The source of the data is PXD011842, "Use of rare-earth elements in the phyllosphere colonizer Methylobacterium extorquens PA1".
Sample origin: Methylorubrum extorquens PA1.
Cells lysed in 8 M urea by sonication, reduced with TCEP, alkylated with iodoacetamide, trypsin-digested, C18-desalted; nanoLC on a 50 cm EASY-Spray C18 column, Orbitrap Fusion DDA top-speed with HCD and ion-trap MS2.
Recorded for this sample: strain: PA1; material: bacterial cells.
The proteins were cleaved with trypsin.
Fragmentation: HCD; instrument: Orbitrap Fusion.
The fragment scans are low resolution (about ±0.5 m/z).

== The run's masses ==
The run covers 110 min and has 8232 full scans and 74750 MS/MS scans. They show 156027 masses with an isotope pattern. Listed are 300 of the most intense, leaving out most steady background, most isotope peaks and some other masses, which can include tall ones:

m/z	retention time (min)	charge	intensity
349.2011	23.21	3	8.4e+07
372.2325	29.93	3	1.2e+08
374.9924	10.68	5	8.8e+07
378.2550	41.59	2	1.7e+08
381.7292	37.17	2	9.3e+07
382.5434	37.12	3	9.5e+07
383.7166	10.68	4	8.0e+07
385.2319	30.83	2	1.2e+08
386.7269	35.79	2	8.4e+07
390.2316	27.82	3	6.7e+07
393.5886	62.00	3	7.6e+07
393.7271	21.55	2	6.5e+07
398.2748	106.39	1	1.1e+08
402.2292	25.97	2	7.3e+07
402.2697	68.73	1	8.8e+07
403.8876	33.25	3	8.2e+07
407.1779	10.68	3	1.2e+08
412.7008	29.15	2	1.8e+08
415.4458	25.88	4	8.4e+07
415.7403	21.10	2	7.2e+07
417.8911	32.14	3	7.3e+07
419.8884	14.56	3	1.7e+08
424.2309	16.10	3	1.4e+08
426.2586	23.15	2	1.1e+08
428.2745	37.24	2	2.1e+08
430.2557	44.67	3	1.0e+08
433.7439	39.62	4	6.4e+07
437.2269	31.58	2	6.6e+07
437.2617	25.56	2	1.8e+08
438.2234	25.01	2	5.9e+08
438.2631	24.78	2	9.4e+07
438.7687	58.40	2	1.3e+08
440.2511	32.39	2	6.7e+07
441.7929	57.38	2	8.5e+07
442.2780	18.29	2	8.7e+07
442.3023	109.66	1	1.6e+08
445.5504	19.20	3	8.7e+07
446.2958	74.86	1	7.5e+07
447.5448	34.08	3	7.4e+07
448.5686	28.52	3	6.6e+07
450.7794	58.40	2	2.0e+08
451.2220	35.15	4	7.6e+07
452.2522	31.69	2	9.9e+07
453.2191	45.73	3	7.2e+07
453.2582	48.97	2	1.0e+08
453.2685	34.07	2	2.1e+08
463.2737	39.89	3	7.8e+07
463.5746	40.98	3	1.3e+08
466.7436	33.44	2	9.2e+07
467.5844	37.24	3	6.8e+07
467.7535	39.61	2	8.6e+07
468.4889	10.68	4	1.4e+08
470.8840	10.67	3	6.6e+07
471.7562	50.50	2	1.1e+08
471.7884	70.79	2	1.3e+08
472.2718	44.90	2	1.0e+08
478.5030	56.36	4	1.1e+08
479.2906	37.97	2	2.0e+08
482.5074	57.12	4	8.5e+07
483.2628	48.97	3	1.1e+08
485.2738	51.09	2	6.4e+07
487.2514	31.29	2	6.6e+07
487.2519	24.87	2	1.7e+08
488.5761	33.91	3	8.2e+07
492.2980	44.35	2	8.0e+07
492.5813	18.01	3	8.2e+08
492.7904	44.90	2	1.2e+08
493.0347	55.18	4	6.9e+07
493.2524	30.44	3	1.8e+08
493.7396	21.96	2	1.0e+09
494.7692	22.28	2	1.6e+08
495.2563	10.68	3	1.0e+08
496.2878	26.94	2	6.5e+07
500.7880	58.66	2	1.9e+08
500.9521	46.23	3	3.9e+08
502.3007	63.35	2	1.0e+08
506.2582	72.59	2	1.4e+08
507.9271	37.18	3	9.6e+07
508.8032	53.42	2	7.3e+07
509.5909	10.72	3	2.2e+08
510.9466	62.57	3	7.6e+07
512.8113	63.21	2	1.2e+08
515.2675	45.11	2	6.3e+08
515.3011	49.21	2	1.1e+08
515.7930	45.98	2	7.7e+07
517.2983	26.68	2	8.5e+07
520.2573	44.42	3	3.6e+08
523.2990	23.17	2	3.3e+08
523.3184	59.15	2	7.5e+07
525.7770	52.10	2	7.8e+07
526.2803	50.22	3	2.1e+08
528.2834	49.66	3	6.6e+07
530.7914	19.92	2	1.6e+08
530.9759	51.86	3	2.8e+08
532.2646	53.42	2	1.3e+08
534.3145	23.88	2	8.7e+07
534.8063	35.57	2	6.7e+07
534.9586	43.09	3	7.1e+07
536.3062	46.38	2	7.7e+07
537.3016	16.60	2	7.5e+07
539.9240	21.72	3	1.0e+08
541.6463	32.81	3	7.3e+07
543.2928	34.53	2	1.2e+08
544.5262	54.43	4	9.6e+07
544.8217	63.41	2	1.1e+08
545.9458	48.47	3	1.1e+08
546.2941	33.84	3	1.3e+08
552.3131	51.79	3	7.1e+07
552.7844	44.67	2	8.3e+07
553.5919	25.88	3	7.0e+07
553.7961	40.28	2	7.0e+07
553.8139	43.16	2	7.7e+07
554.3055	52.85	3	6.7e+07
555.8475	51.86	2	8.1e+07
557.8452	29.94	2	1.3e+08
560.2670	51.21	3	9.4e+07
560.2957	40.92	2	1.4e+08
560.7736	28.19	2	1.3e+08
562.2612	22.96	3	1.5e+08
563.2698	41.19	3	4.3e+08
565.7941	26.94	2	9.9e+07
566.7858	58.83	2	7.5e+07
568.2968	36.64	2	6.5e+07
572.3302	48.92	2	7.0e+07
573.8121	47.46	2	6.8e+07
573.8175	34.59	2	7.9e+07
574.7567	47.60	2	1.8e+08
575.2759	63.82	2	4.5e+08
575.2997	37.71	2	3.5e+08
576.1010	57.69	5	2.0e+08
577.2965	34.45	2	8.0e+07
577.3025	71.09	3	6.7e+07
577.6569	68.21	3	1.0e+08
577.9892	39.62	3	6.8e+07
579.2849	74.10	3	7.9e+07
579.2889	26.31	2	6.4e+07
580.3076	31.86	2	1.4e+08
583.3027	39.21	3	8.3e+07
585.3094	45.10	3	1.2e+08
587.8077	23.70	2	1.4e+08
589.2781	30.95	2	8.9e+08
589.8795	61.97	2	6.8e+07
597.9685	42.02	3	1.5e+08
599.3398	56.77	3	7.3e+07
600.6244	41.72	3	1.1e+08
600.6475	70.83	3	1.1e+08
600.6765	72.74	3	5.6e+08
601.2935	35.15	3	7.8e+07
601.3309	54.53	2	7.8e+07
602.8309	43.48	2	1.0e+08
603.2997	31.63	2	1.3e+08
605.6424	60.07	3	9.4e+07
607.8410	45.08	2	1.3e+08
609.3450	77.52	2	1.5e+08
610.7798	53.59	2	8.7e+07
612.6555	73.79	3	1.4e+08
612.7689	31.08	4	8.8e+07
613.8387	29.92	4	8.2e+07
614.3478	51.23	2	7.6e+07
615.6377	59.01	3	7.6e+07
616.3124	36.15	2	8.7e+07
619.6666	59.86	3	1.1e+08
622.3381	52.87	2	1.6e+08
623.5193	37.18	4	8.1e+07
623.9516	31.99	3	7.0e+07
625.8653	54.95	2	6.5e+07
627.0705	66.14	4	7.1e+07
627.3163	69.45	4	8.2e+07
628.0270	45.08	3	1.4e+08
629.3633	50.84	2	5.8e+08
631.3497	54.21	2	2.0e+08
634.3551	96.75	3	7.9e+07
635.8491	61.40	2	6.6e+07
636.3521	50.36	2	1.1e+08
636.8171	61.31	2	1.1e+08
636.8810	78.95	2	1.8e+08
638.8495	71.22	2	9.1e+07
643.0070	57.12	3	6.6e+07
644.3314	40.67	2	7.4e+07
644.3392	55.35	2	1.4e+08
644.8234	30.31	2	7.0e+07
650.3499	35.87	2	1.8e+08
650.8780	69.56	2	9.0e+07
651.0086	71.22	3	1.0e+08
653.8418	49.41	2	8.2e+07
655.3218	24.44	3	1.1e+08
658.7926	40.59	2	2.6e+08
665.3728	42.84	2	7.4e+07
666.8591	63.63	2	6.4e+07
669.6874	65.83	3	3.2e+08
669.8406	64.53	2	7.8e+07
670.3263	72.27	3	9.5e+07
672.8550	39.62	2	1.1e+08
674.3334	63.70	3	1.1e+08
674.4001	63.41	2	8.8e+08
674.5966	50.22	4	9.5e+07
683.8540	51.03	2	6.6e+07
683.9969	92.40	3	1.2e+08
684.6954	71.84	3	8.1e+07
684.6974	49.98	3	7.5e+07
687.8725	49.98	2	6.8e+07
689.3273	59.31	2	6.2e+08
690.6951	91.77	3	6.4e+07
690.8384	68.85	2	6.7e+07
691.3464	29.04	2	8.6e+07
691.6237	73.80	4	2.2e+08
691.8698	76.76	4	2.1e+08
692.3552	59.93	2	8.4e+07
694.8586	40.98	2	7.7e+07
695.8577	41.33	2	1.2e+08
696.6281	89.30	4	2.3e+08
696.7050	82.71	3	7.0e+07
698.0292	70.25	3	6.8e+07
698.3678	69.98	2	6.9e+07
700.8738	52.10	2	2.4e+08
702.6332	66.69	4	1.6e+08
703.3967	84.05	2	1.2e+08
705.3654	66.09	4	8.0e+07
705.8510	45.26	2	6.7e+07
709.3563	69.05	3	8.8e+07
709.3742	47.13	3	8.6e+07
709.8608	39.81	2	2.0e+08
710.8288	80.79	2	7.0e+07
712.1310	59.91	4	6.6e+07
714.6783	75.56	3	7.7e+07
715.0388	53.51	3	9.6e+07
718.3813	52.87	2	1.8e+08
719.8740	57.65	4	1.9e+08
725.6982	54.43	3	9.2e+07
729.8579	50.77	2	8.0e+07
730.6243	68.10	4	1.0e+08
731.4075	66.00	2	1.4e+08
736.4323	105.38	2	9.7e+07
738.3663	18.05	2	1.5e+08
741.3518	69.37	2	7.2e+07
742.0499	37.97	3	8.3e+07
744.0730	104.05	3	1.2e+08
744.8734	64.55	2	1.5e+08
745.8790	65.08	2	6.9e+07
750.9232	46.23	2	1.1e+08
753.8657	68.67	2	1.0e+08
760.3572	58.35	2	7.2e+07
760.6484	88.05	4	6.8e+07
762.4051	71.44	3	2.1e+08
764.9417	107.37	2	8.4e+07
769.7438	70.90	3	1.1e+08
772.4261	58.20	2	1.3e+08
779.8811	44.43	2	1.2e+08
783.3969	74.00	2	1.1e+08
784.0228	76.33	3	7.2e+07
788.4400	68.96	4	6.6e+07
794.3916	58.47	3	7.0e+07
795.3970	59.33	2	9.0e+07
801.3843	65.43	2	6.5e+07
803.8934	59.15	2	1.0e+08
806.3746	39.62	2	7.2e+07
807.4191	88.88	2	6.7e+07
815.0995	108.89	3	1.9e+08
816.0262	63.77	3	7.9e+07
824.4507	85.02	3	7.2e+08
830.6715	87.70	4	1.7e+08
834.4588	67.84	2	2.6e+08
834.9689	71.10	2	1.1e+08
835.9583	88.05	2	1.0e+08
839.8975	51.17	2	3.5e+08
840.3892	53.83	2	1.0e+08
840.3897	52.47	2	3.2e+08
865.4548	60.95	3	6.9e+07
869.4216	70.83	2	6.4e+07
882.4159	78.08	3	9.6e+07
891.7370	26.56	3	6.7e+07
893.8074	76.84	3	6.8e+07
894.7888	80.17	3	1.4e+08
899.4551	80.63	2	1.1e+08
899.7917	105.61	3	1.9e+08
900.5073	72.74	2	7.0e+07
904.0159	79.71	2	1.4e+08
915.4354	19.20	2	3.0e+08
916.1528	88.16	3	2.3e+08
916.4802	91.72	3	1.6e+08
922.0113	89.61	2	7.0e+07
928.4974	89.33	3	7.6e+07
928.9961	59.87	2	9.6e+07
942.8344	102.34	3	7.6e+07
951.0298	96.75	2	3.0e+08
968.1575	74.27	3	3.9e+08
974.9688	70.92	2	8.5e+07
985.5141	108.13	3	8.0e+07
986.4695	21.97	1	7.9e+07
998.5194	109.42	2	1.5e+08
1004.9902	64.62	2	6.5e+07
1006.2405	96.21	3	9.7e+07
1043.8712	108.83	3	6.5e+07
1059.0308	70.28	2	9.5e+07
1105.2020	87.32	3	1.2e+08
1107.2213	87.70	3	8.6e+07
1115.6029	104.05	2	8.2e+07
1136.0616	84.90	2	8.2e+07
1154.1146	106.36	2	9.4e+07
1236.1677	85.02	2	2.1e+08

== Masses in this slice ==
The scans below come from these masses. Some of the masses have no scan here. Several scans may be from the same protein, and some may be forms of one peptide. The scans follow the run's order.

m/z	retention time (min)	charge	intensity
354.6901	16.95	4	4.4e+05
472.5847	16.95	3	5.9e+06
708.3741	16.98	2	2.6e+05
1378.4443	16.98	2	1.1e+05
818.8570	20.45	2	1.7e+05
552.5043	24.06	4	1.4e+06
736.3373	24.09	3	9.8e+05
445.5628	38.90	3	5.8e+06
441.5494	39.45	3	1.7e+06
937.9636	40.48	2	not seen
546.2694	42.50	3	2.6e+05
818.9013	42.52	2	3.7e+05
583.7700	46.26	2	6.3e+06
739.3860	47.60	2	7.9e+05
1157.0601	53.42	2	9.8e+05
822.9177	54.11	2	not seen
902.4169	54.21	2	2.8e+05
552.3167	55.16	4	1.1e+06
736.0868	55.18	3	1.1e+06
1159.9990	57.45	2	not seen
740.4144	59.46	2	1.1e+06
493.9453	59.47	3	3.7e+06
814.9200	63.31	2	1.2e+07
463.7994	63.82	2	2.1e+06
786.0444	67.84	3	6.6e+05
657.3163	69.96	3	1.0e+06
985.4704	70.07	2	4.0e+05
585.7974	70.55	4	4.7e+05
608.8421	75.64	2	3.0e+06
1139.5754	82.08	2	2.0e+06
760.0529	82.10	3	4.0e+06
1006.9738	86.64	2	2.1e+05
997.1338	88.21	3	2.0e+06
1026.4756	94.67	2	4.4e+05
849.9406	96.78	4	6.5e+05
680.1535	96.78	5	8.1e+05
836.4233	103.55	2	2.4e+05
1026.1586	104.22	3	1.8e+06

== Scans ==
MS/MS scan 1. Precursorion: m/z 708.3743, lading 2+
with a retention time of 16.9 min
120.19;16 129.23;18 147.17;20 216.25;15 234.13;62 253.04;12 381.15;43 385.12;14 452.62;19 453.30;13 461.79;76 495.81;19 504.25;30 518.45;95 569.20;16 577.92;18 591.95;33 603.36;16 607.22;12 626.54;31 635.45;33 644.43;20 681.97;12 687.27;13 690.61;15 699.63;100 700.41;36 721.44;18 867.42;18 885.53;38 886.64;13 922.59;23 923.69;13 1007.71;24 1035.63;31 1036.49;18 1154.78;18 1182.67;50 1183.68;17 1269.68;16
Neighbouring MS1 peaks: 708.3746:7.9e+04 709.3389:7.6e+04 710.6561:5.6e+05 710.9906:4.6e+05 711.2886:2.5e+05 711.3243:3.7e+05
Peak labels: 120.19 = immonium F, 129.23 = y1-H2O+, 147.17 = y1+, 216.25 = y2-H2O+, 234.13 = y2+, 381.15 = y3+, 461.79 = b8++, 518.45 = b9++ or b4-H2O+, 591.95 = b10++, 635.45 = b11++, 699.63 = p-H2O++, 721.44 = b6+, 922.59 = b8+, 923.69 = b8+ 13C, 1035.63 = b9+, 1036.49 = b9+ 13C, 1182.67 = b10+, 1183.68 = b10+ 13C, 1269.68 = b11+
Best match: LREHANSNLFSK
Assignment confidence: secure, 99%
Competing matches: nothing close

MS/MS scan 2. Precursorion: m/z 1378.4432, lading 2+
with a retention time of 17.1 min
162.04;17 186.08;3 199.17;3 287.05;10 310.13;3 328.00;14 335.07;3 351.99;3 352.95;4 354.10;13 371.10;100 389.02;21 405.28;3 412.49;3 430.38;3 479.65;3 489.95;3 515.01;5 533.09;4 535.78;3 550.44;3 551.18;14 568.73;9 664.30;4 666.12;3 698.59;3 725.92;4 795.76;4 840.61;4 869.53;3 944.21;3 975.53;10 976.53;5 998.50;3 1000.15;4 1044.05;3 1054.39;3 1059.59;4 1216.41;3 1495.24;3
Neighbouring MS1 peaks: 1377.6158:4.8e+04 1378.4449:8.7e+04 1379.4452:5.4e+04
Peak labels: no ion series assigned
Best match: no peptide assigned

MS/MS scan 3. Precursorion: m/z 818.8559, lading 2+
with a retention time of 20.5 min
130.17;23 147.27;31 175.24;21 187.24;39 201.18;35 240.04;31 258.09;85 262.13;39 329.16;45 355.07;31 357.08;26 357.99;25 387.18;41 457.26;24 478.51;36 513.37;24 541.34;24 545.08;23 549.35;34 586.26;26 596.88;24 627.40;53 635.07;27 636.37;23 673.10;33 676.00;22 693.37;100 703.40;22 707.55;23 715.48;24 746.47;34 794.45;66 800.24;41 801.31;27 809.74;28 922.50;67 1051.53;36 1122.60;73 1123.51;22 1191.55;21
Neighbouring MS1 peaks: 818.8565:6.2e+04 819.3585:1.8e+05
Peak labels: 175.24 = y1+, 187.24 = b2+, 258.09 = b3+, 262.13 = y2+, 387.18 = b4+, 549.35 = y5+, 586.26 = b6+, 636.37 = y6+, 693.37 = y7+, 715.48 = b7+, 794.45 = y8+, 809.74 = p-H2O++, 922.50 = y9+, 1051.53 = y10+, 1122.60 = y11+, 1123.51 = y11+ 13C
Best match: DAAEQAEQTGSTGESR
Assignment confidence: secure, 99%
Competing matches: nothing close

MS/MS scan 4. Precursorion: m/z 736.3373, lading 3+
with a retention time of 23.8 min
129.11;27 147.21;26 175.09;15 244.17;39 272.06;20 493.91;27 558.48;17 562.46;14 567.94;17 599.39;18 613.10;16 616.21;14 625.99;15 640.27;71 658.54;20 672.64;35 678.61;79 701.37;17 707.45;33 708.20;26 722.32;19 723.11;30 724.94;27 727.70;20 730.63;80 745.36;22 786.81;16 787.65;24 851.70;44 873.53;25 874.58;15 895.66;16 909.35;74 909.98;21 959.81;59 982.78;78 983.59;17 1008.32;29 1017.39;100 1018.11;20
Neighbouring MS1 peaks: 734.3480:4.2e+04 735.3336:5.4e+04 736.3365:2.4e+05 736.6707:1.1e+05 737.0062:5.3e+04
Peak labels: 129.11 = y1-H2O+, 147.21 = y1+, 175.09 = b2+, 244.17 = y2+, 272.06 = b3-H2O+, 493.91 = y8++, 558.48 = y9++, 599.39 = y5-NH3+, 616.21 = y5+, 640.27 = y16+++, 658.54 = y11++, 678.61 = y17+++, 707.45 = y18+++, 722.32 = y12++, 730.63 = p-H2O+++, 745.36 = y6+, 786.81 = y13++, 851.70 = y14++, 873.53 = y7+, 874.58 = y7+ 13C, 909.35 = y15++, 959.81 = y16++, 982.78 = b17++, 1017.39 = y17++
Best match: SSDTDEEKAEEIQESREPK
Assignment confidence: secure, 99%
Competing matches: nothing close

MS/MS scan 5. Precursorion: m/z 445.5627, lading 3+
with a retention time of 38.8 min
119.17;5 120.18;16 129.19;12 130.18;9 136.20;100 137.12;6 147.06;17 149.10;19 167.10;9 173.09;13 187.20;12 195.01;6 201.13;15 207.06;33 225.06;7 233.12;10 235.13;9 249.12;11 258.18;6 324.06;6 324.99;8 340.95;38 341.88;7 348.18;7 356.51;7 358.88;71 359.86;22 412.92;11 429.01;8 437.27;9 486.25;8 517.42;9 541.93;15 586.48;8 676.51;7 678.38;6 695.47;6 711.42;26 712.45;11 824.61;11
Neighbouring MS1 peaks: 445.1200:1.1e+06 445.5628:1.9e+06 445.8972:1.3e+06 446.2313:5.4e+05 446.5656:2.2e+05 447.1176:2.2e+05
Peak labels: 120.18 = immonium F, 129.19 = y1-H2O+, 136.20 = immonium Y, 147.06 = y1+, 195.01 = y3++, 207.06 = a2+, 235.13 = b2+, 258.18 = y2-NH3+, 340.95 = b6++, 356.51 = y6++, 412.92 = y7++, 486.25 = y8++, 517.42 = y4+, 541.93 = y9-H2O++, 711.42 = y6+, 712.45 = y6+ 13C, 824.61 = y7+
Best match: YAEFIGHEIQK
Assignment confidence: secure, 99%
Competing matches: nothing close

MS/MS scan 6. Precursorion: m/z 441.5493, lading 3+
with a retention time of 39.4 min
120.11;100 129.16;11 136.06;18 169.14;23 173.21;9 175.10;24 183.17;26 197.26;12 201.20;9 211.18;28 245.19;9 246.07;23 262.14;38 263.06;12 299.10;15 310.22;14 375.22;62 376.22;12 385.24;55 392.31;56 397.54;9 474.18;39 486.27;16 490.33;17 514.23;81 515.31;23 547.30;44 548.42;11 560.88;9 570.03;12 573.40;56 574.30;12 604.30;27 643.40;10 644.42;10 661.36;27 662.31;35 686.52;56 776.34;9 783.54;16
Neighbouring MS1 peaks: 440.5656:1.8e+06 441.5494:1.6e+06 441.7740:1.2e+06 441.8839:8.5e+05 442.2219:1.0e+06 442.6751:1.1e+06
Peak labels: 120.11 = immonium F, 129.16 = a1+, 136.06 = b2++, 175.10 = y1+, 262.14 = y2+, 375.22 = y3+, 376.22 = y3+ 13C, 385.24 = b3+, 486.27 = a4+, 490.33 = y4+, 514.23 = b4+, 515.31 = b4+ 13C, 547.30 = y5+, 548.42 = y5+ 13C, 661.36 = b5+, 662.31 = y6+, 776.34 = b6+
Best match: RLDEFDGDISR
Assignment confidence: secure, 99%
Competing matches: nothing close

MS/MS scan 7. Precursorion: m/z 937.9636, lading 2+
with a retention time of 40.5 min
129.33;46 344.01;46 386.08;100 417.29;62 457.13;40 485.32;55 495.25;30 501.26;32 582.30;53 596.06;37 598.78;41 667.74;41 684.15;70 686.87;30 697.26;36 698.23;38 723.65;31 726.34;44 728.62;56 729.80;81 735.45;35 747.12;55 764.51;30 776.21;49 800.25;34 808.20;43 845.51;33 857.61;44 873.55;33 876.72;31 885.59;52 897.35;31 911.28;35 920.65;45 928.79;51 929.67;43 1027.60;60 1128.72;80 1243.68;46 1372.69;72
Peak labels: 386.08 = b3-H2O+, 417.29 = y4+, 686.87 = y13++, 747.12 = b6+, 857.61 = y8+, 873.55 = y16++, 928.79 = p-H2O++, 1027.60 = y10+, 1128.72 = y11+, 1243.68 = y12+, 1372.69 = y13+
Best match: EC[+57.0215]NVEDTGLEPTIAAKK
Assignment confidence: secure, 99%
Competing matches: nothing close

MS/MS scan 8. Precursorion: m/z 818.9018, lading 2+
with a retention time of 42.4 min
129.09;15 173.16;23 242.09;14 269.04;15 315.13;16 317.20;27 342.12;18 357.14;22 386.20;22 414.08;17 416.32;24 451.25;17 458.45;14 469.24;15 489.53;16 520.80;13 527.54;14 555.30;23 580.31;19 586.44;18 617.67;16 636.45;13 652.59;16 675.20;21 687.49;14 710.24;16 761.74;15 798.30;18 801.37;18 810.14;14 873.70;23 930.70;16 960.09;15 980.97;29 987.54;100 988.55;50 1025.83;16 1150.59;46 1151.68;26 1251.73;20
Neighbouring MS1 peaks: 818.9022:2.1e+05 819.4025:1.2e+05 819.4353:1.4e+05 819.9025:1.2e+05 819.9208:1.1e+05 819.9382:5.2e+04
Peak labels: 173.16 = a2+, 315.13 = b3+, 317.20 = y3+, 386.20 = b4+, 416.32 = y4+, 469.24 = b5-H2O+, 810.14 = p-H2O++, 987.54 = y11+, 988.55 = y11+ 13C, 1150.59 = y12+, 1151.68 = y12+ 13C, 1251.73 = y13+
Best match: SLNATYGGGDGEVVAAR
Assignment confidence: secure, 99%
Competing matches: nothing close

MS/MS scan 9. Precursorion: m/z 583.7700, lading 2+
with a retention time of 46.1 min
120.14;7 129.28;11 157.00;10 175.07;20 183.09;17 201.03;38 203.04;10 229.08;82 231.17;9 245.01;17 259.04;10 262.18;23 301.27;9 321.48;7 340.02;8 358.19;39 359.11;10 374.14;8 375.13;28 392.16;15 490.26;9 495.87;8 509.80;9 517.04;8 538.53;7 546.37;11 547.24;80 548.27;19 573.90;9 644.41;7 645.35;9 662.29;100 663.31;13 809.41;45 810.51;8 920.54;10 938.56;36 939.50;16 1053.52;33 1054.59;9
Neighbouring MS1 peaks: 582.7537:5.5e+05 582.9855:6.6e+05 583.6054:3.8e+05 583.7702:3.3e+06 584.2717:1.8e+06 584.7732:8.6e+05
Against scan 6, this peptide measures about 156.10 Da lighter. Recurring here: scan 6's y1+, y2+, y3+, y4+, y5+ and y6+. Moved by the same mass: scan 6's b3+ to 229.08 (b2+ here), b4+ to 358.19 (b3+ here).
Peak labels: 120.14 = immonium F, 175.07 = y1+, 201.03 = a2+, 229.08 = b2+, 262.18 = y2+, 340.02 = b3-H2O+, 358.19 = b3+, 359.11 = b3+ 13C, 375.13 = y3+, 490.26 = y4+, 547.24 = y5+, 548.27 = y5+ 13C, 644.41 = y6-H2O+, 645.35 = y6-NH3+, 662.29 = y6+, 663.31 = y6+ 13C, 809.41 = y7+, 810.51 = y7+ 13C, 938.56 = y8+, 939.50 = y8+ 13C, 1053.52 = y9+, 1054.59 = y9+ 13C
Best match: LDEFDGDISR
Assignment confidence: secure, 99%
Competing matches: nothing close

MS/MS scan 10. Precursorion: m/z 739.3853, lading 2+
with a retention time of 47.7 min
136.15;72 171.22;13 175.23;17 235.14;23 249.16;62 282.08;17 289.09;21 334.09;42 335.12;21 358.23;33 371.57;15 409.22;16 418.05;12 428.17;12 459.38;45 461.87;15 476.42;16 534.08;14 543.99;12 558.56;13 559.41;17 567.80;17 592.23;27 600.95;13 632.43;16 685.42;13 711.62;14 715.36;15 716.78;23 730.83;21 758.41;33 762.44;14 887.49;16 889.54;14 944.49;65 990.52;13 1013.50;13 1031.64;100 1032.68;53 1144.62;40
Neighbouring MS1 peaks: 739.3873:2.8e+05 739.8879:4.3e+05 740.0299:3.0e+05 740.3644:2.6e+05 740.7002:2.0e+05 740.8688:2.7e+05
Peak labels: 136.15 = immonium Y, 171.22 = b2+, 175.23 = y1+, 334.09 = b3+, 459.38 = y4+, 534.08 = b5+, 558.56 = y5+, 758.41 = y7+, 887.49 = y8+, 944.49 = y9+, 1013.50 = y10-H2O+, 1031.64 = y10+, 1032.68 = y10+ 13C, 1144.62 = y11+
Best match: VAYISGEEAVGQVR
Assignment confidence: secure, 99%
Competing matches: nothing close

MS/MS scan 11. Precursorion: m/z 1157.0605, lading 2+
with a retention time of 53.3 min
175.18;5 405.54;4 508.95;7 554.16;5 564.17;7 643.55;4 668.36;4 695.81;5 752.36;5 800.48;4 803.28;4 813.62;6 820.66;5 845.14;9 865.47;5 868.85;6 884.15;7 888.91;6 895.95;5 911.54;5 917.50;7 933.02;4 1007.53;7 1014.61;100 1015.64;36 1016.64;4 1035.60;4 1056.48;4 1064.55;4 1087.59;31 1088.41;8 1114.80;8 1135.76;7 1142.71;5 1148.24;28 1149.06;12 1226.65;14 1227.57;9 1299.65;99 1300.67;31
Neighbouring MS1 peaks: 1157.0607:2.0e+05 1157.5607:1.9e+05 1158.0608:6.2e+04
Peak labels: 175.18 = y1+, 800.48 = a7+, 1014.61 = b9+, 1015.64 = b9+ 13C, 1087.59 = y10+, 1088.41 = y10+ 13C, 1148.24 = p-H2O++, 1226.65 = b11+, 1227.57 = b11+ 13C, 1299.65 = y12+, 1300.67 = y12+ 13C
Best match: RLETLSQADPDAYSYSGGLNR
Assignment confidence: uncertain, 60%
Competing matches: none of these (uncertain, 40%)

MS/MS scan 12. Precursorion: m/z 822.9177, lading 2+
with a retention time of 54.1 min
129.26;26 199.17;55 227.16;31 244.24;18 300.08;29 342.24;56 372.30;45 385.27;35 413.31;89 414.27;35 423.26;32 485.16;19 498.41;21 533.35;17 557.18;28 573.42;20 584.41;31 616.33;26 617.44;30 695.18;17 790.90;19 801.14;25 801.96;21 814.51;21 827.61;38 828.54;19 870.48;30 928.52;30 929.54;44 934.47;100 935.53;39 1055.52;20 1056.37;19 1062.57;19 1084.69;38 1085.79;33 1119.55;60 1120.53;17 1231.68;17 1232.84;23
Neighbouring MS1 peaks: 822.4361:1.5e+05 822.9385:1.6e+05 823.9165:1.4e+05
Peak labels: 199.17 = a2+, 227.16 = b2+, 342.24 = b3+, 385.27 = a4+, 413.31 = b4+, 414.27 = b4+ 13C, 498.41 = a5+, 934.47 = y8+, 935.53 = y8+ 13C, 1062.57 = y9+, 1084.69 = b10+, 1085.79 = b10+ 13C, 1119.55 = y10+, 1120.53 = y10+ 13C
Best match: ILDAIGQPEM[+15.9949]VDTAR
Assignment confidence: secure, 99%
Competing matches: nothing close

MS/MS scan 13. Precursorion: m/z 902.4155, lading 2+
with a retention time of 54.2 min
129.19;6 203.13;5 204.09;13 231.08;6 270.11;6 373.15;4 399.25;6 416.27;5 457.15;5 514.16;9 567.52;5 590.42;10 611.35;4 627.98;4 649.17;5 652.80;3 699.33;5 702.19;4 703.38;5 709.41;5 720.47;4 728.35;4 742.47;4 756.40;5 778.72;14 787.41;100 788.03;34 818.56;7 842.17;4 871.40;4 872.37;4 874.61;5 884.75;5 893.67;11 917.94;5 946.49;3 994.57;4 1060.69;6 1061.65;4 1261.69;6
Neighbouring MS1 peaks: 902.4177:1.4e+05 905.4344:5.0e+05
Peak labels: 129.19 = y1-H2O+, 203.13 = a2+, 204.09 = y2+, 231.08 = b2+, 399.25 = y4-NH3+, 416.27 = y4+, 590.42 = y6+, 611.35 = b6-H2O+, 652.80 = y12++, 703.38 = y7+, 778.72 = y15-H2O++ or y15-NH3++, 787.41 = y15++, 818.56 = y8+, 893.67 = p-H2O++, 946.49 = y9+, 1060.69 = y10+, 1061.65 = y10+ 13C
Best match: TEPGDEN[+0.9840]NQDISSLVGK
Assignment confidence: uncertain, 50%
Competing matches: TEPGDENN[+0.9840]QDISSLVGK (uncertain, 45%)

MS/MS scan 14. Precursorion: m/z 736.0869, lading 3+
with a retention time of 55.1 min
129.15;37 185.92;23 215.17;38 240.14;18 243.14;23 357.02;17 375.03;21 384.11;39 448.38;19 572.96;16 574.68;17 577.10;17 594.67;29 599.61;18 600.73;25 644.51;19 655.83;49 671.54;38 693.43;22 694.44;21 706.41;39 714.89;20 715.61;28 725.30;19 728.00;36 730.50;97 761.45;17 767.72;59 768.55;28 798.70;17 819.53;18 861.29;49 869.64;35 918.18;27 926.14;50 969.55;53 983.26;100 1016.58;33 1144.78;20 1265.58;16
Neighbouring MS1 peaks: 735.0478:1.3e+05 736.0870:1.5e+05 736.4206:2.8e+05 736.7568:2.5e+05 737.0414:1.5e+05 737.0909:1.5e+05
Peak labels: 129.15 = y1-H2O+, 215.17 = a2+, 243.14 = b2+, 384.11 = y8++, 448.38 = y9++, 693.43 = y19+++, 730.50 = p-H2O+++, 767.72 = y8+, 768.55 = y8+ 13C, 926.14 = y17++, 1265.58 = y12+
Best match: ELLNQELTKIEKPAGIANPK
Assignment confidence: probable, 90%
Competing matches: nothing close

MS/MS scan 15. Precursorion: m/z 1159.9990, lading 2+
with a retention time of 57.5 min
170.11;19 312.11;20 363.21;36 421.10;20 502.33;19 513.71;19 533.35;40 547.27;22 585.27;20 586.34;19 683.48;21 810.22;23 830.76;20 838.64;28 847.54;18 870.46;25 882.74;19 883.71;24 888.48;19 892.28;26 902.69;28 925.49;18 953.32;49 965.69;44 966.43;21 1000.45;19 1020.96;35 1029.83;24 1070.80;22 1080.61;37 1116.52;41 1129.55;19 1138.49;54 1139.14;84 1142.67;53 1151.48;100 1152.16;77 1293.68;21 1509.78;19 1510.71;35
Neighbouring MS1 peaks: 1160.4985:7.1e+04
Peak labels: no ion series assigned
Best match: no confident match

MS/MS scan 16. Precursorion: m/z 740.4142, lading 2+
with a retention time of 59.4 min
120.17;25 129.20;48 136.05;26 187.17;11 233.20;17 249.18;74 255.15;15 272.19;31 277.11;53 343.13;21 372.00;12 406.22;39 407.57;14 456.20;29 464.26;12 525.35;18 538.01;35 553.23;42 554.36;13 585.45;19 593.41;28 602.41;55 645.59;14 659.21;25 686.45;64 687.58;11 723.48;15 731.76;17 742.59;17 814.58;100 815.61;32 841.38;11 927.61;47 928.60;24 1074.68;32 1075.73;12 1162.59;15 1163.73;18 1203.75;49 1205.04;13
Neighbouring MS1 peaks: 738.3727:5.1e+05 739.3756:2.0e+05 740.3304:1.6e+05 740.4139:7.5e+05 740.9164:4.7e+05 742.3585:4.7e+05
Peak labels: 120.17 = immonium F, 249.18 = a2+, 255.15 = y2-NH3+, 272.19 = y2+, 277.11 = b2+, 343.13 = y3+, 406.22 = b3+, 456.20 = y4+, 464.26 = y8++, 525.35 = a4+, 538.01 = y9++, 553.23 = b4+, 554.36 = b4+ 13C, 585.45 = y5+, 593.41 = y10-H2O++, 602.41 = y10++, 659.21 = y11++, 686.45 = y6+, 687.58 = y6+ 13C, 731.76 = p-H2O++, 814.58 = y7+, 815.61 = y7+ 13C, 927.61 = y8+, 928.60 = y8+ 13C, 1074.68 = y9+, 1075.73 = y9+ 13C, 1203.75 = y10+
Best match: YIEFIKTELAPR
Assignment confidence: secure, 99%
Competing matches: nothing close

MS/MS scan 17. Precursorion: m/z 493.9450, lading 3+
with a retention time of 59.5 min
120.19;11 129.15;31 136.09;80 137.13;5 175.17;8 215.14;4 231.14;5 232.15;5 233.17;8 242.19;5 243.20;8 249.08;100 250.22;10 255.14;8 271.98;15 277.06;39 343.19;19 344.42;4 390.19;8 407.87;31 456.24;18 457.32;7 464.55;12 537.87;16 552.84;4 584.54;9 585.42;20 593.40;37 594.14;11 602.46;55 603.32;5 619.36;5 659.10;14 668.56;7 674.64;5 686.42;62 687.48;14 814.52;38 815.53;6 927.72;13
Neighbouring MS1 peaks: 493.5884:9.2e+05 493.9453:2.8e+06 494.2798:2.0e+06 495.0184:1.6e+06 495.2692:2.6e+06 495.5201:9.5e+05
Same neutral mass as scan 16, at another charge and at about the same time. The peaks in common include scan 16's y5+, y6+, y7+, y8+, y8++, y9++, y10++ and y11++.
Peak labels: 120.19 = immonium F, 136.09 = immonium Y, 175.17 = y1+, 249.08 = a2+, 255.14 = y2-NH3+, 271.98 = y2+, 277.06 = b2+, 343.19 = y3+, 407.87 = y7++, 456.24 = y4+, 457.32 = y4+ 13C, 464.55 = y8++, 537.87 = y9++, 585.42 = y5+, 593.40 = y10-H2O++, 602.46 = y10++, 659.10 = y11++, 686.42 = y6+, 687.48 = y6+ 13C, 814.52 = y7+, 815.53 = y7+ 13C, 927.72 = y8+
Best match: YIEFIKTELAPR
Assignment confidence: secure, 99%
Competing matches: nothing close

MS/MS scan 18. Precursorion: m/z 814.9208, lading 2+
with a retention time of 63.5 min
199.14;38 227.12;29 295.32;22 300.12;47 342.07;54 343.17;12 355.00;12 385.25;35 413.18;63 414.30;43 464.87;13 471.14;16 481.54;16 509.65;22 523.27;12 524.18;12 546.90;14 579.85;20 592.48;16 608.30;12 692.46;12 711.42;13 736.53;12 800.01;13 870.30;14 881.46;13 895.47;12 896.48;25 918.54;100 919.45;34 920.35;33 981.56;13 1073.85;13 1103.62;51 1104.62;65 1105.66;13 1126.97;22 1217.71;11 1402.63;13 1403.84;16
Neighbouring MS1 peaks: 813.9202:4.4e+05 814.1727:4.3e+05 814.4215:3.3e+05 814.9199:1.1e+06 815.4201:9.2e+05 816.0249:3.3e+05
Relative to scan 12, this peptide measures about 15.99 Da lighter. The peaks in common include scan 12's b2+, b3+ and b4+. Shifted by that mass: that scan's y8+ to 918.54, y10+ to 1103.62.
Peak labels: 199.14 = a2+, 227.12 = b2+, 342.07 = b3+, 385.25 = a4+, 413.18 = b4+, 524.18 = y9++, 692.46 = y6+, 711.42 = b7+, 918.54 = y8+, 919.45 = y8+ 13C, 1103.62 = y10+, 1402.63 = y13+
Best match: ILDAIGQPEMVDTAR
Assignment confidence: secure, 99%
Competing matches: nothing close

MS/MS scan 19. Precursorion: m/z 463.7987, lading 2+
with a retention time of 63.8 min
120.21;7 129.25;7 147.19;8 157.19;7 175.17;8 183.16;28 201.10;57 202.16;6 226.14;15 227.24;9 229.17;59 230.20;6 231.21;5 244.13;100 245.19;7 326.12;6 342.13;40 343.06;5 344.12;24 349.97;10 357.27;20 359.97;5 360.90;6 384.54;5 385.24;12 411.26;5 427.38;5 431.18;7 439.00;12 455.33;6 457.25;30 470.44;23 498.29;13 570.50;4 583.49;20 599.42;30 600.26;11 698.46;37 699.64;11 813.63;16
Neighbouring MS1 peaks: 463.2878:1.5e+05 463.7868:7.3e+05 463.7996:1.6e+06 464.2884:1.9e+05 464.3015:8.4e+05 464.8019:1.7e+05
Peak labels: 157.19 = y1-H2O+, 175.17 = y1+, 183.16 = b2-H2O+, 201.10 = b2+, 357.27 = b3+, 385.24 = y3-NH3+, 411.26 = b4-NH3+, 570.50 = y5+, 813.63 = y7+
Best match: LSRAPKVR
Assignment confidence: uncertain, 40%
Competing matches: none of these (uncertain, 60%)

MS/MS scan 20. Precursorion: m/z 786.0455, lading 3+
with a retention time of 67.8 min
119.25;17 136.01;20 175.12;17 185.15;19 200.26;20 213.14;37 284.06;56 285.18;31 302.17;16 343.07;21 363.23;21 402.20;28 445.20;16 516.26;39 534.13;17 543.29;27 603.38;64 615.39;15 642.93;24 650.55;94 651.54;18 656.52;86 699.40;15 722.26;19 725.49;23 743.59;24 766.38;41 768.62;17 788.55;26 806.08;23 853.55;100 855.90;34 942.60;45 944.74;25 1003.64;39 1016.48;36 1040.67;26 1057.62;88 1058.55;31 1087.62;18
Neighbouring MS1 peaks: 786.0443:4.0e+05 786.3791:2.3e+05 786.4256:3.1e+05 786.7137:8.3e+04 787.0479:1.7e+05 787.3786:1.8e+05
Peak labels: 136.01 = immonium Y, 175.12 = y1+, 200.26 = b1+, 302.17 = y6++, 402.20 = y3+, 516.26 = y5+, 543.29 = b4+, 603.38 = y6+, 650.55 = y12++, 656.52 = b5+, 725.49 = b6-H2O+, 766.38 = y7+, 853.55 = y8+, 942.60 = b8+, 1016.48 = y9+, 1040.67 = b9-NH3+, 1057.62 = b9+, 1058.55 = b9+ 13C, 1087.62 = y10+
Best match: [+43.0058]-RLETLSQADPDAYSYSGGLNR
Assignment confidence: favoured, 75%
Competing matches: none of these (outside chance, 25%)

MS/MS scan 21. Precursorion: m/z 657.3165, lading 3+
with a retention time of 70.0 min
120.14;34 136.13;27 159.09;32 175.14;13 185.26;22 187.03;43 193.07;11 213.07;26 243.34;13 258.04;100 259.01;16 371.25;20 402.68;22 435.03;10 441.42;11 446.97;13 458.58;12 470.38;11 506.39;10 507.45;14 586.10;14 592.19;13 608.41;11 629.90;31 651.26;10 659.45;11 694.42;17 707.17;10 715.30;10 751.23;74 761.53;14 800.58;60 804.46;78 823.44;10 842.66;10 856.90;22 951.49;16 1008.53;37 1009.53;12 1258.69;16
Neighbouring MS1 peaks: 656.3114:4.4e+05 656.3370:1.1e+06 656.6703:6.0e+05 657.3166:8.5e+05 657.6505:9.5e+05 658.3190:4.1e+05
Peak labels: 120.14 = immonium F, 136.13 = immonium Y, 159.09 = a2+, 175.14 = y1+, 187.03 = b2+, 258.04 = b3+, 371.25 = b4+, 402.68 = y6++, 470.38 = b5+, 592.19 = y4+, 629.90 = y10++, 694.42 = y11++ or b7-H2O+, 707.17 = y5+, 751.23 = y12++, 800.58 = y13++, 804.46 = y6+, 856.90 = y14++, 951.49 = y7+, 1008.53 = y8+, 1009.53 = y8+ 13C, 1258.69 = y10+
Best match: DAAIVLESYGFPDEC[+57.0215]KR
Assignment confidence: secure, 99%
Competing matches: nothing close

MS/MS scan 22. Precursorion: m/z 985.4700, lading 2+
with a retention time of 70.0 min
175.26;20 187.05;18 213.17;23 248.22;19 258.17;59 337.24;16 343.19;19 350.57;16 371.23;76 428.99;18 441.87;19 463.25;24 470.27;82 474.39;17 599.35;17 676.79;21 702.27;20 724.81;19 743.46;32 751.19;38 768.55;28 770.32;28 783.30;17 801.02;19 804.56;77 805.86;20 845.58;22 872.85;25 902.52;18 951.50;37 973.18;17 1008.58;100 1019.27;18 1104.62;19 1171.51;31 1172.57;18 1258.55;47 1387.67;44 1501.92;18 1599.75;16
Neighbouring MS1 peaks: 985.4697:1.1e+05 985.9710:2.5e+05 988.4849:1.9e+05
The same neutral mass as scan 21, at another charge and at about the same time. The peaks in common include scan 21's b4+, b5+, y1+, y6+, y7+, y8+, y10+ and y12++.
Peak labels: 175.26 = y1+, 187.05 = b2+, 258.17 = b3+, 343.19 = a4+, 371.23 = b4+, 463.25 = y3+, 470.27 = b5+, 751.19 = y12++, 804.56 = y6+, 951.50 = y7+, 1008.58 = y8+, 1171.51 = y9+, 1172.57 = y9+ 13C, 1258.55 = y10+, 1387.67 = y11+, 1599.75 = y13+
Best match: DAAIVLESYGFPDEC[+57.0215]KR
Assignment confidence: secure, 99%
Competing matches: nothing close

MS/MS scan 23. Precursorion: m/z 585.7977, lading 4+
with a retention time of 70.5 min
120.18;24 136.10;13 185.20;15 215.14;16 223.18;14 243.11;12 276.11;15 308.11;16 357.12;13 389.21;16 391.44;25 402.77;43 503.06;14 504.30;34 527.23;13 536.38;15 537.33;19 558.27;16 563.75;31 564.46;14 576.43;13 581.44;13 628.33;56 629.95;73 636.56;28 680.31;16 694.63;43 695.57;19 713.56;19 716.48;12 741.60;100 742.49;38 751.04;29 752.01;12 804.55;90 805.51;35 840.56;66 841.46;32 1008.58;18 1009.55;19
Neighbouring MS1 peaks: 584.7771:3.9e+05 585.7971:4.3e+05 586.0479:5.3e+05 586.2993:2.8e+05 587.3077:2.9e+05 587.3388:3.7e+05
Relative to scan 21, this peptide measures about 370.23 Da heavier. The peaks in common include scan 21's y6+, y6++, y8+, y10++ and y12++. Shifted by that mass: scan 21's b3+ to 628.33 (b6+ here), b4+ to 741.60 (b7+ here), b5+ to 840.56 (b8+ here).
Peak labels: 120.18 = immonium F, 136.10 = immonium Y, 215.14 = b2+, 402.77 = y6++, 576.43 = b11-H2O++, 581.44 = p-H2O++++, 628.33 = b6+, 629.95 = y10++, 694.63 = y11++, 713.56 = a7+, 741.60 = b7+, 742.49 = b7+ 13C, 751.04 = y12++, 804.55 = y6+, 805.51 = y6+ 13C, 840.56 = b8+, 841.46 = b8+ 13C, 1008.58 = y8+
Best match: TLRDAAIVLESYGFPDEC[+57.0215]KR
Assignment confidence: secure, 99%
Competing matches: nothing close

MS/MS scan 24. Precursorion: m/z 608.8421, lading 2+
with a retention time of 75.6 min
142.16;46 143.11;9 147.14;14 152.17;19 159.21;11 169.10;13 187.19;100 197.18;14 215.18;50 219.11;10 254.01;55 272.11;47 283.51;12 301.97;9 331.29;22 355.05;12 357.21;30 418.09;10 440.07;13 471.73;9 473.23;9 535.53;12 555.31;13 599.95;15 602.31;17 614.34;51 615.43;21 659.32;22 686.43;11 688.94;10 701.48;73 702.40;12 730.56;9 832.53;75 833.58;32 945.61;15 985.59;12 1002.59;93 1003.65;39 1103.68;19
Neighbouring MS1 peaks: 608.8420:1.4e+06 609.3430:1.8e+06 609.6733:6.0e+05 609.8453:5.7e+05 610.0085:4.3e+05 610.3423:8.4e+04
Peak labels: 147.14 = y1+, 159.21 = immonium W, 187.19 = a2+, 197.18 = b2-H2O+, 215.18 = b2+, 272.11 = b3+, 331.29 = y3+, 357.21 = a4+, 473.23 = y8++, 599.95 = p-H2O++, 614.34 = y5+, 615.43 = y5+ 13C, 701.48 = y6+, 702.40 = y6+ 13C, 832.53 = y7+, 833.58 = y7+ 13C, 945.61 = y8+, 985.59 = y9-NH3+, 1002.59 = y9+, 1003.65 = y9+ 13C, 1103.68 = y10+
Best match: LTGLMSPWALK
Assignment confidence: secure, 99%
Competing matches: nothing close

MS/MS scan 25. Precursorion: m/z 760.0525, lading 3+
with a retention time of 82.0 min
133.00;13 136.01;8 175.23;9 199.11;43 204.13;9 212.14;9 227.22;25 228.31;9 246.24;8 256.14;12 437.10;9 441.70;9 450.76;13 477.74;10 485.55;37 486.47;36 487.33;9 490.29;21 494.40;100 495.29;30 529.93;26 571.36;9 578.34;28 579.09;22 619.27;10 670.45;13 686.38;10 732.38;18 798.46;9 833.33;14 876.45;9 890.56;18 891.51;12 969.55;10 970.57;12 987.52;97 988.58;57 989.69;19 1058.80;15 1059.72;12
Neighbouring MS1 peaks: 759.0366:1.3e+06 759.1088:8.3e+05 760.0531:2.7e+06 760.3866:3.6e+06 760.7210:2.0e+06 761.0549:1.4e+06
Peak labels: 175.23 = y1+, 199.11 = a2+, 227.22 = b2+, 246.24 = y2+, 490.29 = y4+, 494.40 = y9++, 529.93 = y10++, 619.27 = y5+, 732.38 = y6+, 833.33 = y7+, 890.56 = y8+, 891.51 = y8+ 13C, 969.55 = y9-H2O+, 970.57 = y9-NH3+, 987.52 = y9+, 988.58 = y9+ 13C, 1058.80 = y10+, 1059.72 = y10+ 13C
Best match: LISSSELSTAAC[+57.0215]APGTLEMLAR
Assignment confidence: secure, 99%
Competing matches: nothing close

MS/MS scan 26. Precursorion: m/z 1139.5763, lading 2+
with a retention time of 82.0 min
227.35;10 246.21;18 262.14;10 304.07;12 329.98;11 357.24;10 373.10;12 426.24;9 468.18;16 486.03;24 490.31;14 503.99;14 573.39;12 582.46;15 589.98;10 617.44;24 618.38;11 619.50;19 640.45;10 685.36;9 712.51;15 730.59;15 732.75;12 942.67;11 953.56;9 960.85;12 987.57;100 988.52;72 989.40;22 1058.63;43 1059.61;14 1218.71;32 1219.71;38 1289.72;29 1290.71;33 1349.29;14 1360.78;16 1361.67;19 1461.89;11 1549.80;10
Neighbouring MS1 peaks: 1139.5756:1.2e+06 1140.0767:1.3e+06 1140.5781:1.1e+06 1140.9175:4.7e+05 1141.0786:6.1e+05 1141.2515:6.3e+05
Same neutral mass as scan 25, in a different charge state and at about the same time. Shared peaks include that scan's b2+, y2+, y4+, y5+, y9+ and y10+.
Peak labels: 227.35 = b2+, 246.21 = y2+, 490.31 = y4+, 617.44 = b6+, 618.38 = b6+ 13C, 619.50 = y5+, 712.51 = b7-H2O+, 730.59 = b7+, 987.57 = y9+, 988.52 = y9+ 13C, 1058.63 = y10+, 1059.61 = y10+ 13C, 1218.71 = y11+, 1289.72 = y12+, 1360.78 = y13+, 1461.89 = y14+
Best match: LISSSELSTAAC[+57.0215]APGTLEMLAR
Assignment confidence: secure, 99%
Competing matches: nothing close

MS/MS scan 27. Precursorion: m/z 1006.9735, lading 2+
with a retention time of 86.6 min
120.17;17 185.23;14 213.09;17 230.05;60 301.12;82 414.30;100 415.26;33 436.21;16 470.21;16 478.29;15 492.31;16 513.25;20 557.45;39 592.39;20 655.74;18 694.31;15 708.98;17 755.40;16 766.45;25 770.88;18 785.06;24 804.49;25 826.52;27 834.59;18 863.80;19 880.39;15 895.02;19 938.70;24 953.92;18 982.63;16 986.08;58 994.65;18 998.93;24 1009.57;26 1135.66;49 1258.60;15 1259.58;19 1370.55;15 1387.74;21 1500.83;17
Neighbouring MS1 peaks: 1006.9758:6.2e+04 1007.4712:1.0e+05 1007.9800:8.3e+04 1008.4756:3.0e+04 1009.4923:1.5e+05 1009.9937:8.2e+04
Compared with scan 21, this peptide measures about 43.00 Da heavier. Recurring here: that scan's y4+, y6+ and y10+. Shifted by that mass: scan 21's b2+ to 230.05, b3+ to 301.12, b4+ to 414.30, b5+ to 513.25.
Peak labels: 120.17 = immonium F, 230.05 = b2+, 301.12 = b3+, 414.30 = b4+, 415.26 = b4+ 13C, 513.25 = b5+, 592.39 = y4+, 694.31 = y11++, 755.40 = b7+, 804.49 = y6+, 998.93 = p-NH3++, 1258.60 = y10+, 1387.74 = y11+, 1500.83 = y12+
Best match: [+43.0058]-DAAIVLESYGFPDEC[+57.0215]KR
Assignment confidence: favoured, 80%
Competing matches: none of these (outside chance, 20%)

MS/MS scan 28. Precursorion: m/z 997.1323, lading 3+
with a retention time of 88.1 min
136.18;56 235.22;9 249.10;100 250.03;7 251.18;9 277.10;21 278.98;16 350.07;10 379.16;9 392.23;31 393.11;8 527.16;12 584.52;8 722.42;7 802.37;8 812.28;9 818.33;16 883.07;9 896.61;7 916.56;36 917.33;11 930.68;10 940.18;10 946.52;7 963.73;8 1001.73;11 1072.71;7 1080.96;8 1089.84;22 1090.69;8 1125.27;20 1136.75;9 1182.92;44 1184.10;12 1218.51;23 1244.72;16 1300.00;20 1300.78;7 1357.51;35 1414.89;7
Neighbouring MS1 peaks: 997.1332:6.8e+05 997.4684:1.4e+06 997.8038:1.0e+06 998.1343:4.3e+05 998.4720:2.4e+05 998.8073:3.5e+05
Peak labels: 136.18 = immonium Y, 249.10 = a2+, 277.10 = b2+, 392.23 = b3+, 393.11 = b3+ 13C, 812.28 = b7+, 818.33 = y14++, 930.68 = y8+, 940.18 = y16++, 1001.73 = y9+, 1089.84 = y18++, 1125.27 = y19++, 1136.75 = b19-H2O++, 1182.92 = y20++, 1218.51 = y21++, 1244.72 = y11+, 1300.00 = y22++, 1357.51 = y23++
Best match: YIDYADAWIEDQDFKDAETGQLLNR
Assignment confidence: probable, 90%
Competing matches: nothing close

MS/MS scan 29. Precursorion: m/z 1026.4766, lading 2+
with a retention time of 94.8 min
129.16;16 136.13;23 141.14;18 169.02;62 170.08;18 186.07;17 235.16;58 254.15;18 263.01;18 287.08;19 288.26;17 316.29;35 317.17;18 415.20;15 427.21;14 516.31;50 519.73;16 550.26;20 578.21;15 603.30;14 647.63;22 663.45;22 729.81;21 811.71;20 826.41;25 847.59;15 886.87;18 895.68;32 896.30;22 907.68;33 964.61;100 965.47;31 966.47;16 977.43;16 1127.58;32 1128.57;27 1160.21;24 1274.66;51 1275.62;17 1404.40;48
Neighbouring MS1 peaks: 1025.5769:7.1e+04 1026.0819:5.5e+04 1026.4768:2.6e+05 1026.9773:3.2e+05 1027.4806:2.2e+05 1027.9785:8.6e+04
Peak labels: 136.13 = immonium Y, 235.16 = a2+, 263.01 = b2+, 550.26 = a5+, 578.21 = b5+, 647.63 = y5+, 811.71 = y13++, 895.68 = y15++, 907.68 = y7+, 964.61 = y8+, 965.47 = y8+ 13C, 977.43 = y16++, 1127.58 = y9+, 1128.57 = y9+ 13C, 1274.66 = y10+, 1275.62 = y10+ 13C
Best match: VYPAFAEFYGMEETIER
Assignment confidence: secure, 99%
Competing matches: nothing close

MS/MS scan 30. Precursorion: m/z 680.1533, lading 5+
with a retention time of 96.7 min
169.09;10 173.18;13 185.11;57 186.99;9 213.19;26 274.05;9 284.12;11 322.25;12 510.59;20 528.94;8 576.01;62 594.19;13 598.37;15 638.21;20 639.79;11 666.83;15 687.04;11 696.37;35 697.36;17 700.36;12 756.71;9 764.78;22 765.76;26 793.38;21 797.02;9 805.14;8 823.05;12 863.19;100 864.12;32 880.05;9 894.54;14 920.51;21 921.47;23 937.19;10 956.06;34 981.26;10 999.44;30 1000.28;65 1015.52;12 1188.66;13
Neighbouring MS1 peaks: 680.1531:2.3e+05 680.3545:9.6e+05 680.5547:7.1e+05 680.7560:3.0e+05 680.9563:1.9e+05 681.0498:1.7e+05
Peak labels: 185.11 = a2+, 213.19 = b2+, 284.12 = b3+, 322.25 = y5++, 639.79 = y10++, 666.83 = y17+++, 696.37 = y11++, 700.36 = b13++ or b7-NH3+, 863.19 = y14++, 920.51 = y15++, 956.06 = y16++, 981.26 = y25+++, 999.44 = y17++
Best match: VLAATFNHDTTEVSADPVHLMYVLEQAIRR
Assignment confidence: probable, 90%
Competing matches: nothing close

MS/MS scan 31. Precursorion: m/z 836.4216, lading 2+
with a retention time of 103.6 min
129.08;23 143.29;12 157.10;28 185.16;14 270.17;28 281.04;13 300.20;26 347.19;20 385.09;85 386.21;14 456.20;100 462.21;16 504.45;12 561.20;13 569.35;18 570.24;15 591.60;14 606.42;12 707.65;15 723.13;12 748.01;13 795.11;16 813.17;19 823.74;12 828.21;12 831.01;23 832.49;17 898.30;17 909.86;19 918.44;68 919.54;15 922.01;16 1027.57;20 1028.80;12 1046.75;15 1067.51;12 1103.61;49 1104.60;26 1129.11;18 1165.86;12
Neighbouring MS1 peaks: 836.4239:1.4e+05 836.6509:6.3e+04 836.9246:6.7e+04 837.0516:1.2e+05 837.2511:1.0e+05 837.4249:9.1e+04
Against scan 18, the neutral mass is about 43.00 Da heavier. The peaks in common include scan 18's y8+ and y10+. Shifted by that mass: that scan's b2+ to 270.17, b3+ to 385.09, b4+ to 456.20.
Peak labels: 129.08 = a1+, 157.10 = b1+, 270.17 = b2+, 347.19 = y3+, 385.09 = b3+, 386.21 = b3+ 13C, 456.20 = b4+, 462.21 = y4+, 561.20 = y5+, 569.35 = b5+, 918.44 = y8+, 919.54 = y8+ 13C, 1103.61 = y10+, 1104.60 = y10+ 13C
Best match: [+43.0058]-ILDAIGQPEMVDTAR
Assignment confidence: probable, 90%
Competing matches: nothing close

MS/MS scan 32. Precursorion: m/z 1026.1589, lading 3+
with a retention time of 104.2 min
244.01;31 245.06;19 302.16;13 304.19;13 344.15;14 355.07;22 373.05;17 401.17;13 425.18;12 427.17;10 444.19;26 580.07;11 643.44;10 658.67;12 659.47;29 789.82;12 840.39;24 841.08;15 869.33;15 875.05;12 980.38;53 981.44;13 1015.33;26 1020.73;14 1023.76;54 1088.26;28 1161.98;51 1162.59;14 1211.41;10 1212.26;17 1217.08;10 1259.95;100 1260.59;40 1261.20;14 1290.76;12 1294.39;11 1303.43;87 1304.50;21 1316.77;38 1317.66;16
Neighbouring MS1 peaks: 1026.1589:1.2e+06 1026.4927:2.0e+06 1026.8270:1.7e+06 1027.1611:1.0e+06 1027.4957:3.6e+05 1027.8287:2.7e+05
Peak labels: 244.01 = b3+, 304.19 = y2+, 355.07 = b4-H2O+, 373.05 = b4+, 444.19 = a5+, 658.67 = y11++, 789.82 = y13++, 840.39 = y22+++, 869.33 = y23+++, 875.05 = y15++, 980.38 = y17++, 1023.76 = y18++, 1088.26 = y19++, 1161.98 = y20++, 1211.41 = y21++, 1259.95 = y22++, 1303.43 = y23++, 1316.77 = y11+, 1317.66 = y11+ 13C
Best match: AGDEVSPVFESPLGLFDPEAMGREIEER
Assignment confidence: probable, 90%
Competing matches: nothing close

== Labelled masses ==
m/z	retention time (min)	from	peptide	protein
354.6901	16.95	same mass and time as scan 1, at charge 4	LREHANSNLFSK	PrkA family serine protein kinase (A0A1S1P685)
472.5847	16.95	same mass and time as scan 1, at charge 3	LREHANSNLFSK	PrkA family serine protein kinase (A0A1S1P685)
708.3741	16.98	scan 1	LREHANSNLFSK	PrkA family serine protein kinase (A0A1S1P685)
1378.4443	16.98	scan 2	unknown	-
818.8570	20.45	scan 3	DAAEQAEQTGSTGESR	DUF2865 domain-containing protein (A0AAX3WGM4)
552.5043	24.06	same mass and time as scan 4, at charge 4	SSDTDEEKAEEIQESREPK	Photosystem reaction center subunit H (A0A1S1P1D8)
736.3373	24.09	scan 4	SSDTDEEKAEEIQESREPK	Photosystem reaction center subunit H (A0A1S1P1D8)
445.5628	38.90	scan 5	YAEFIGHEIQK	PrkA family serine protein kinase (A0A1S1P685)
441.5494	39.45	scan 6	RLDEFDGDISR	PrkA family serine protein kinase (A0A1S1P685)
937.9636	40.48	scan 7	EC[+57.0215]NVEDTGLEPTIAAKK	Photosystem reaction center subunit H (A0A1S1P1D8)
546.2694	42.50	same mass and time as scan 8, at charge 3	SLNATYGGGDGEVVAAR	DUF2865 domain-containing protein (A0AAX3WGM4)
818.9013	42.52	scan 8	SLNATYGGGDGEVVAAR	DUF2865 domain-containing protein (A0AAX3WGM4)
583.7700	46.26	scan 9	LDEFDGDISR	PrkA family serine protein kinase (A0A1S1P685)
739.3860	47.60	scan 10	VAYISGEEAVGQVR	radA
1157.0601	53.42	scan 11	RLETLSQADPDAYSYSGGLNR (uncertain)	PrkA family serine protein kinase (A0A1S1P685), if the peptide is right
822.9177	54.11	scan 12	ILDAIGQPEM[+15.9949]VDTAR	PrkA family serine protein kinase (A0A1S1P685)
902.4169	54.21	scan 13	TEPGDEN[+0.9840]NQDISSLVGK (site uncertain)	PrkA family serine protein kinase (A0A1S1P685)
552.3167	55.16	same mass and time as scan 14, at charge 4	ELLNQELTKIEKPAGIANPK	PrkA family serine protein kinase (A0A1S1P685)
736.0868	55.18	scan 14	ELLNQELTKIEKPAGIANPK	PrkA family serine protein kinase (A0A1S1P685)
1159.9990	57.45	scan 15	unknown	-
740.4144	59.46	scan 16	YIEFIKTELAPR	PrkA family serine protein kinase (A0A1S1P685)
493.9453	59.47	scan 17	YIEFIKTELAPR	PrkA family serine protein kinase (A0A1S1P685)
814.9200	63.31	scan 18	ILDAIGQPEMVDTAR	PrkA family serine protein kinase (A0A1S1P685)
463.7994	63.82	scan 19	LSRAPKVR (only a guess)	DUF2865 domain-containing protein (A0AAX3WGM4), if the peptide is right
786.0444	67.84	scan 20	[+43.0058]-RLETLSQADPDAYSYSGGLNR (uncertain)	PrkA family serine protein kinase (A0A1S1P685), if the peptide is right
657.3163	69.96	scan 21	DAAIVLESYGFPDEC[+57.0215]KR	Photosystem reaction center subunit H (A0A1S1P1D8)
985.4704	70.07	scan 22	DAAIVLESYGFPDEC[+57.0215]KR	Photosystem reaction center subunit H (A0A1S1P1D8)
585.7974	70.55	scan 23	TLRDAAIVLESYGFPDEC[+57.0215]KR	Photosystem reaction center subunit H (A0A1S1P1D8)
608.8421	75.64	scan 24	LTGLMSPWALK	PrkA family serine protein kinase (A0A1S1P685)
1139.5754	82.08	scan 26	LISSSELSTAAC[+57.0215]APGTLEMLAR	PrkA family serine protein kinase (A0A1S1P685)
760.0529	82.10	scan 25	LISSSELSTAAC[+57.0215]APGTLEMLAR	PrkA family serine protein kinase (A0A1S1P685)
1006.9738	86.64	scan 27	[+43.0058]-DAAIVLESYGFPDEC[+57.0215]KR (uncertain)	Photosystem reaction center subunit H (A0A1S1P1D8), if the peptide is right
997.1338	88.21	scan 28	YIDYADAWIEDQDFKDAETGQLLNR	PrkA family serine protein kinase (A0A1S1P685)
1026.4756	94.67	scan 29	VYPAFAEFYGMEETIER	PrkA family serine protein kinase (A0A1S1P685)
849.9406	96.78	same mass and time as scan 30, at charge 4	VLAATFNHDTTEVSADPVHLMYVLEQAIRR	PrkA family serine protein kinase (A0A1S1P685)
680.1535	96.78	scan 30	VLAATFNHDTTEVSADPVHLMYVLEQAIRR	PrkA family serine protein kinase (A0A1S1P685)
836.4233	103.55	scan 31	[+43.0058]-ILDAIGQPEMVDTAR	PrkA family serine protein kinase (A0A1S1P685)
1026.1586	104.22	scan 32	AGDEVSPVFESPLGLFDPEAMGREIEER	PrkA family serine protein kinase (A0A1S1P685)

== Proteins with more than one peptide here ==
- Scans 1, 5, 6, 9, 12, 13, 14, 16, 17, 18, 24, 25, 26, 28, 29, 30, 31 and 32: 14 peptides of PrkA family serine protein kinase (BK022_07615, A0A1S1P685, Methylorubrum extorquens). These scans cover residues 48-62, 77-93, 143-170, 178-199, 218-234, 351-372, 379-390, 433-462, 473-495 and 512-556 of its 650 residues. Scans 11 and 20 may belong here too.
- Scans 3 and 8: 2 peptides of DUF2865 domain-containing protein (KEC54_27105, A0AAX3WGM4, Methylorubrum extorquens). These scans cover residues 127-143 and 331-346 of its 366 residues. Scan 19 may belong here too.
- Scans 4, 7, 21, 22 and 23: 4 peptides of Photosystem reaction center subunit H (BK022_23265, A0A1S1P1D8, Methylorubrum extorquens). These scans cover residues 21-37, 53-72 and 91-109 of its 119 residues. Scan 27 may belong here too.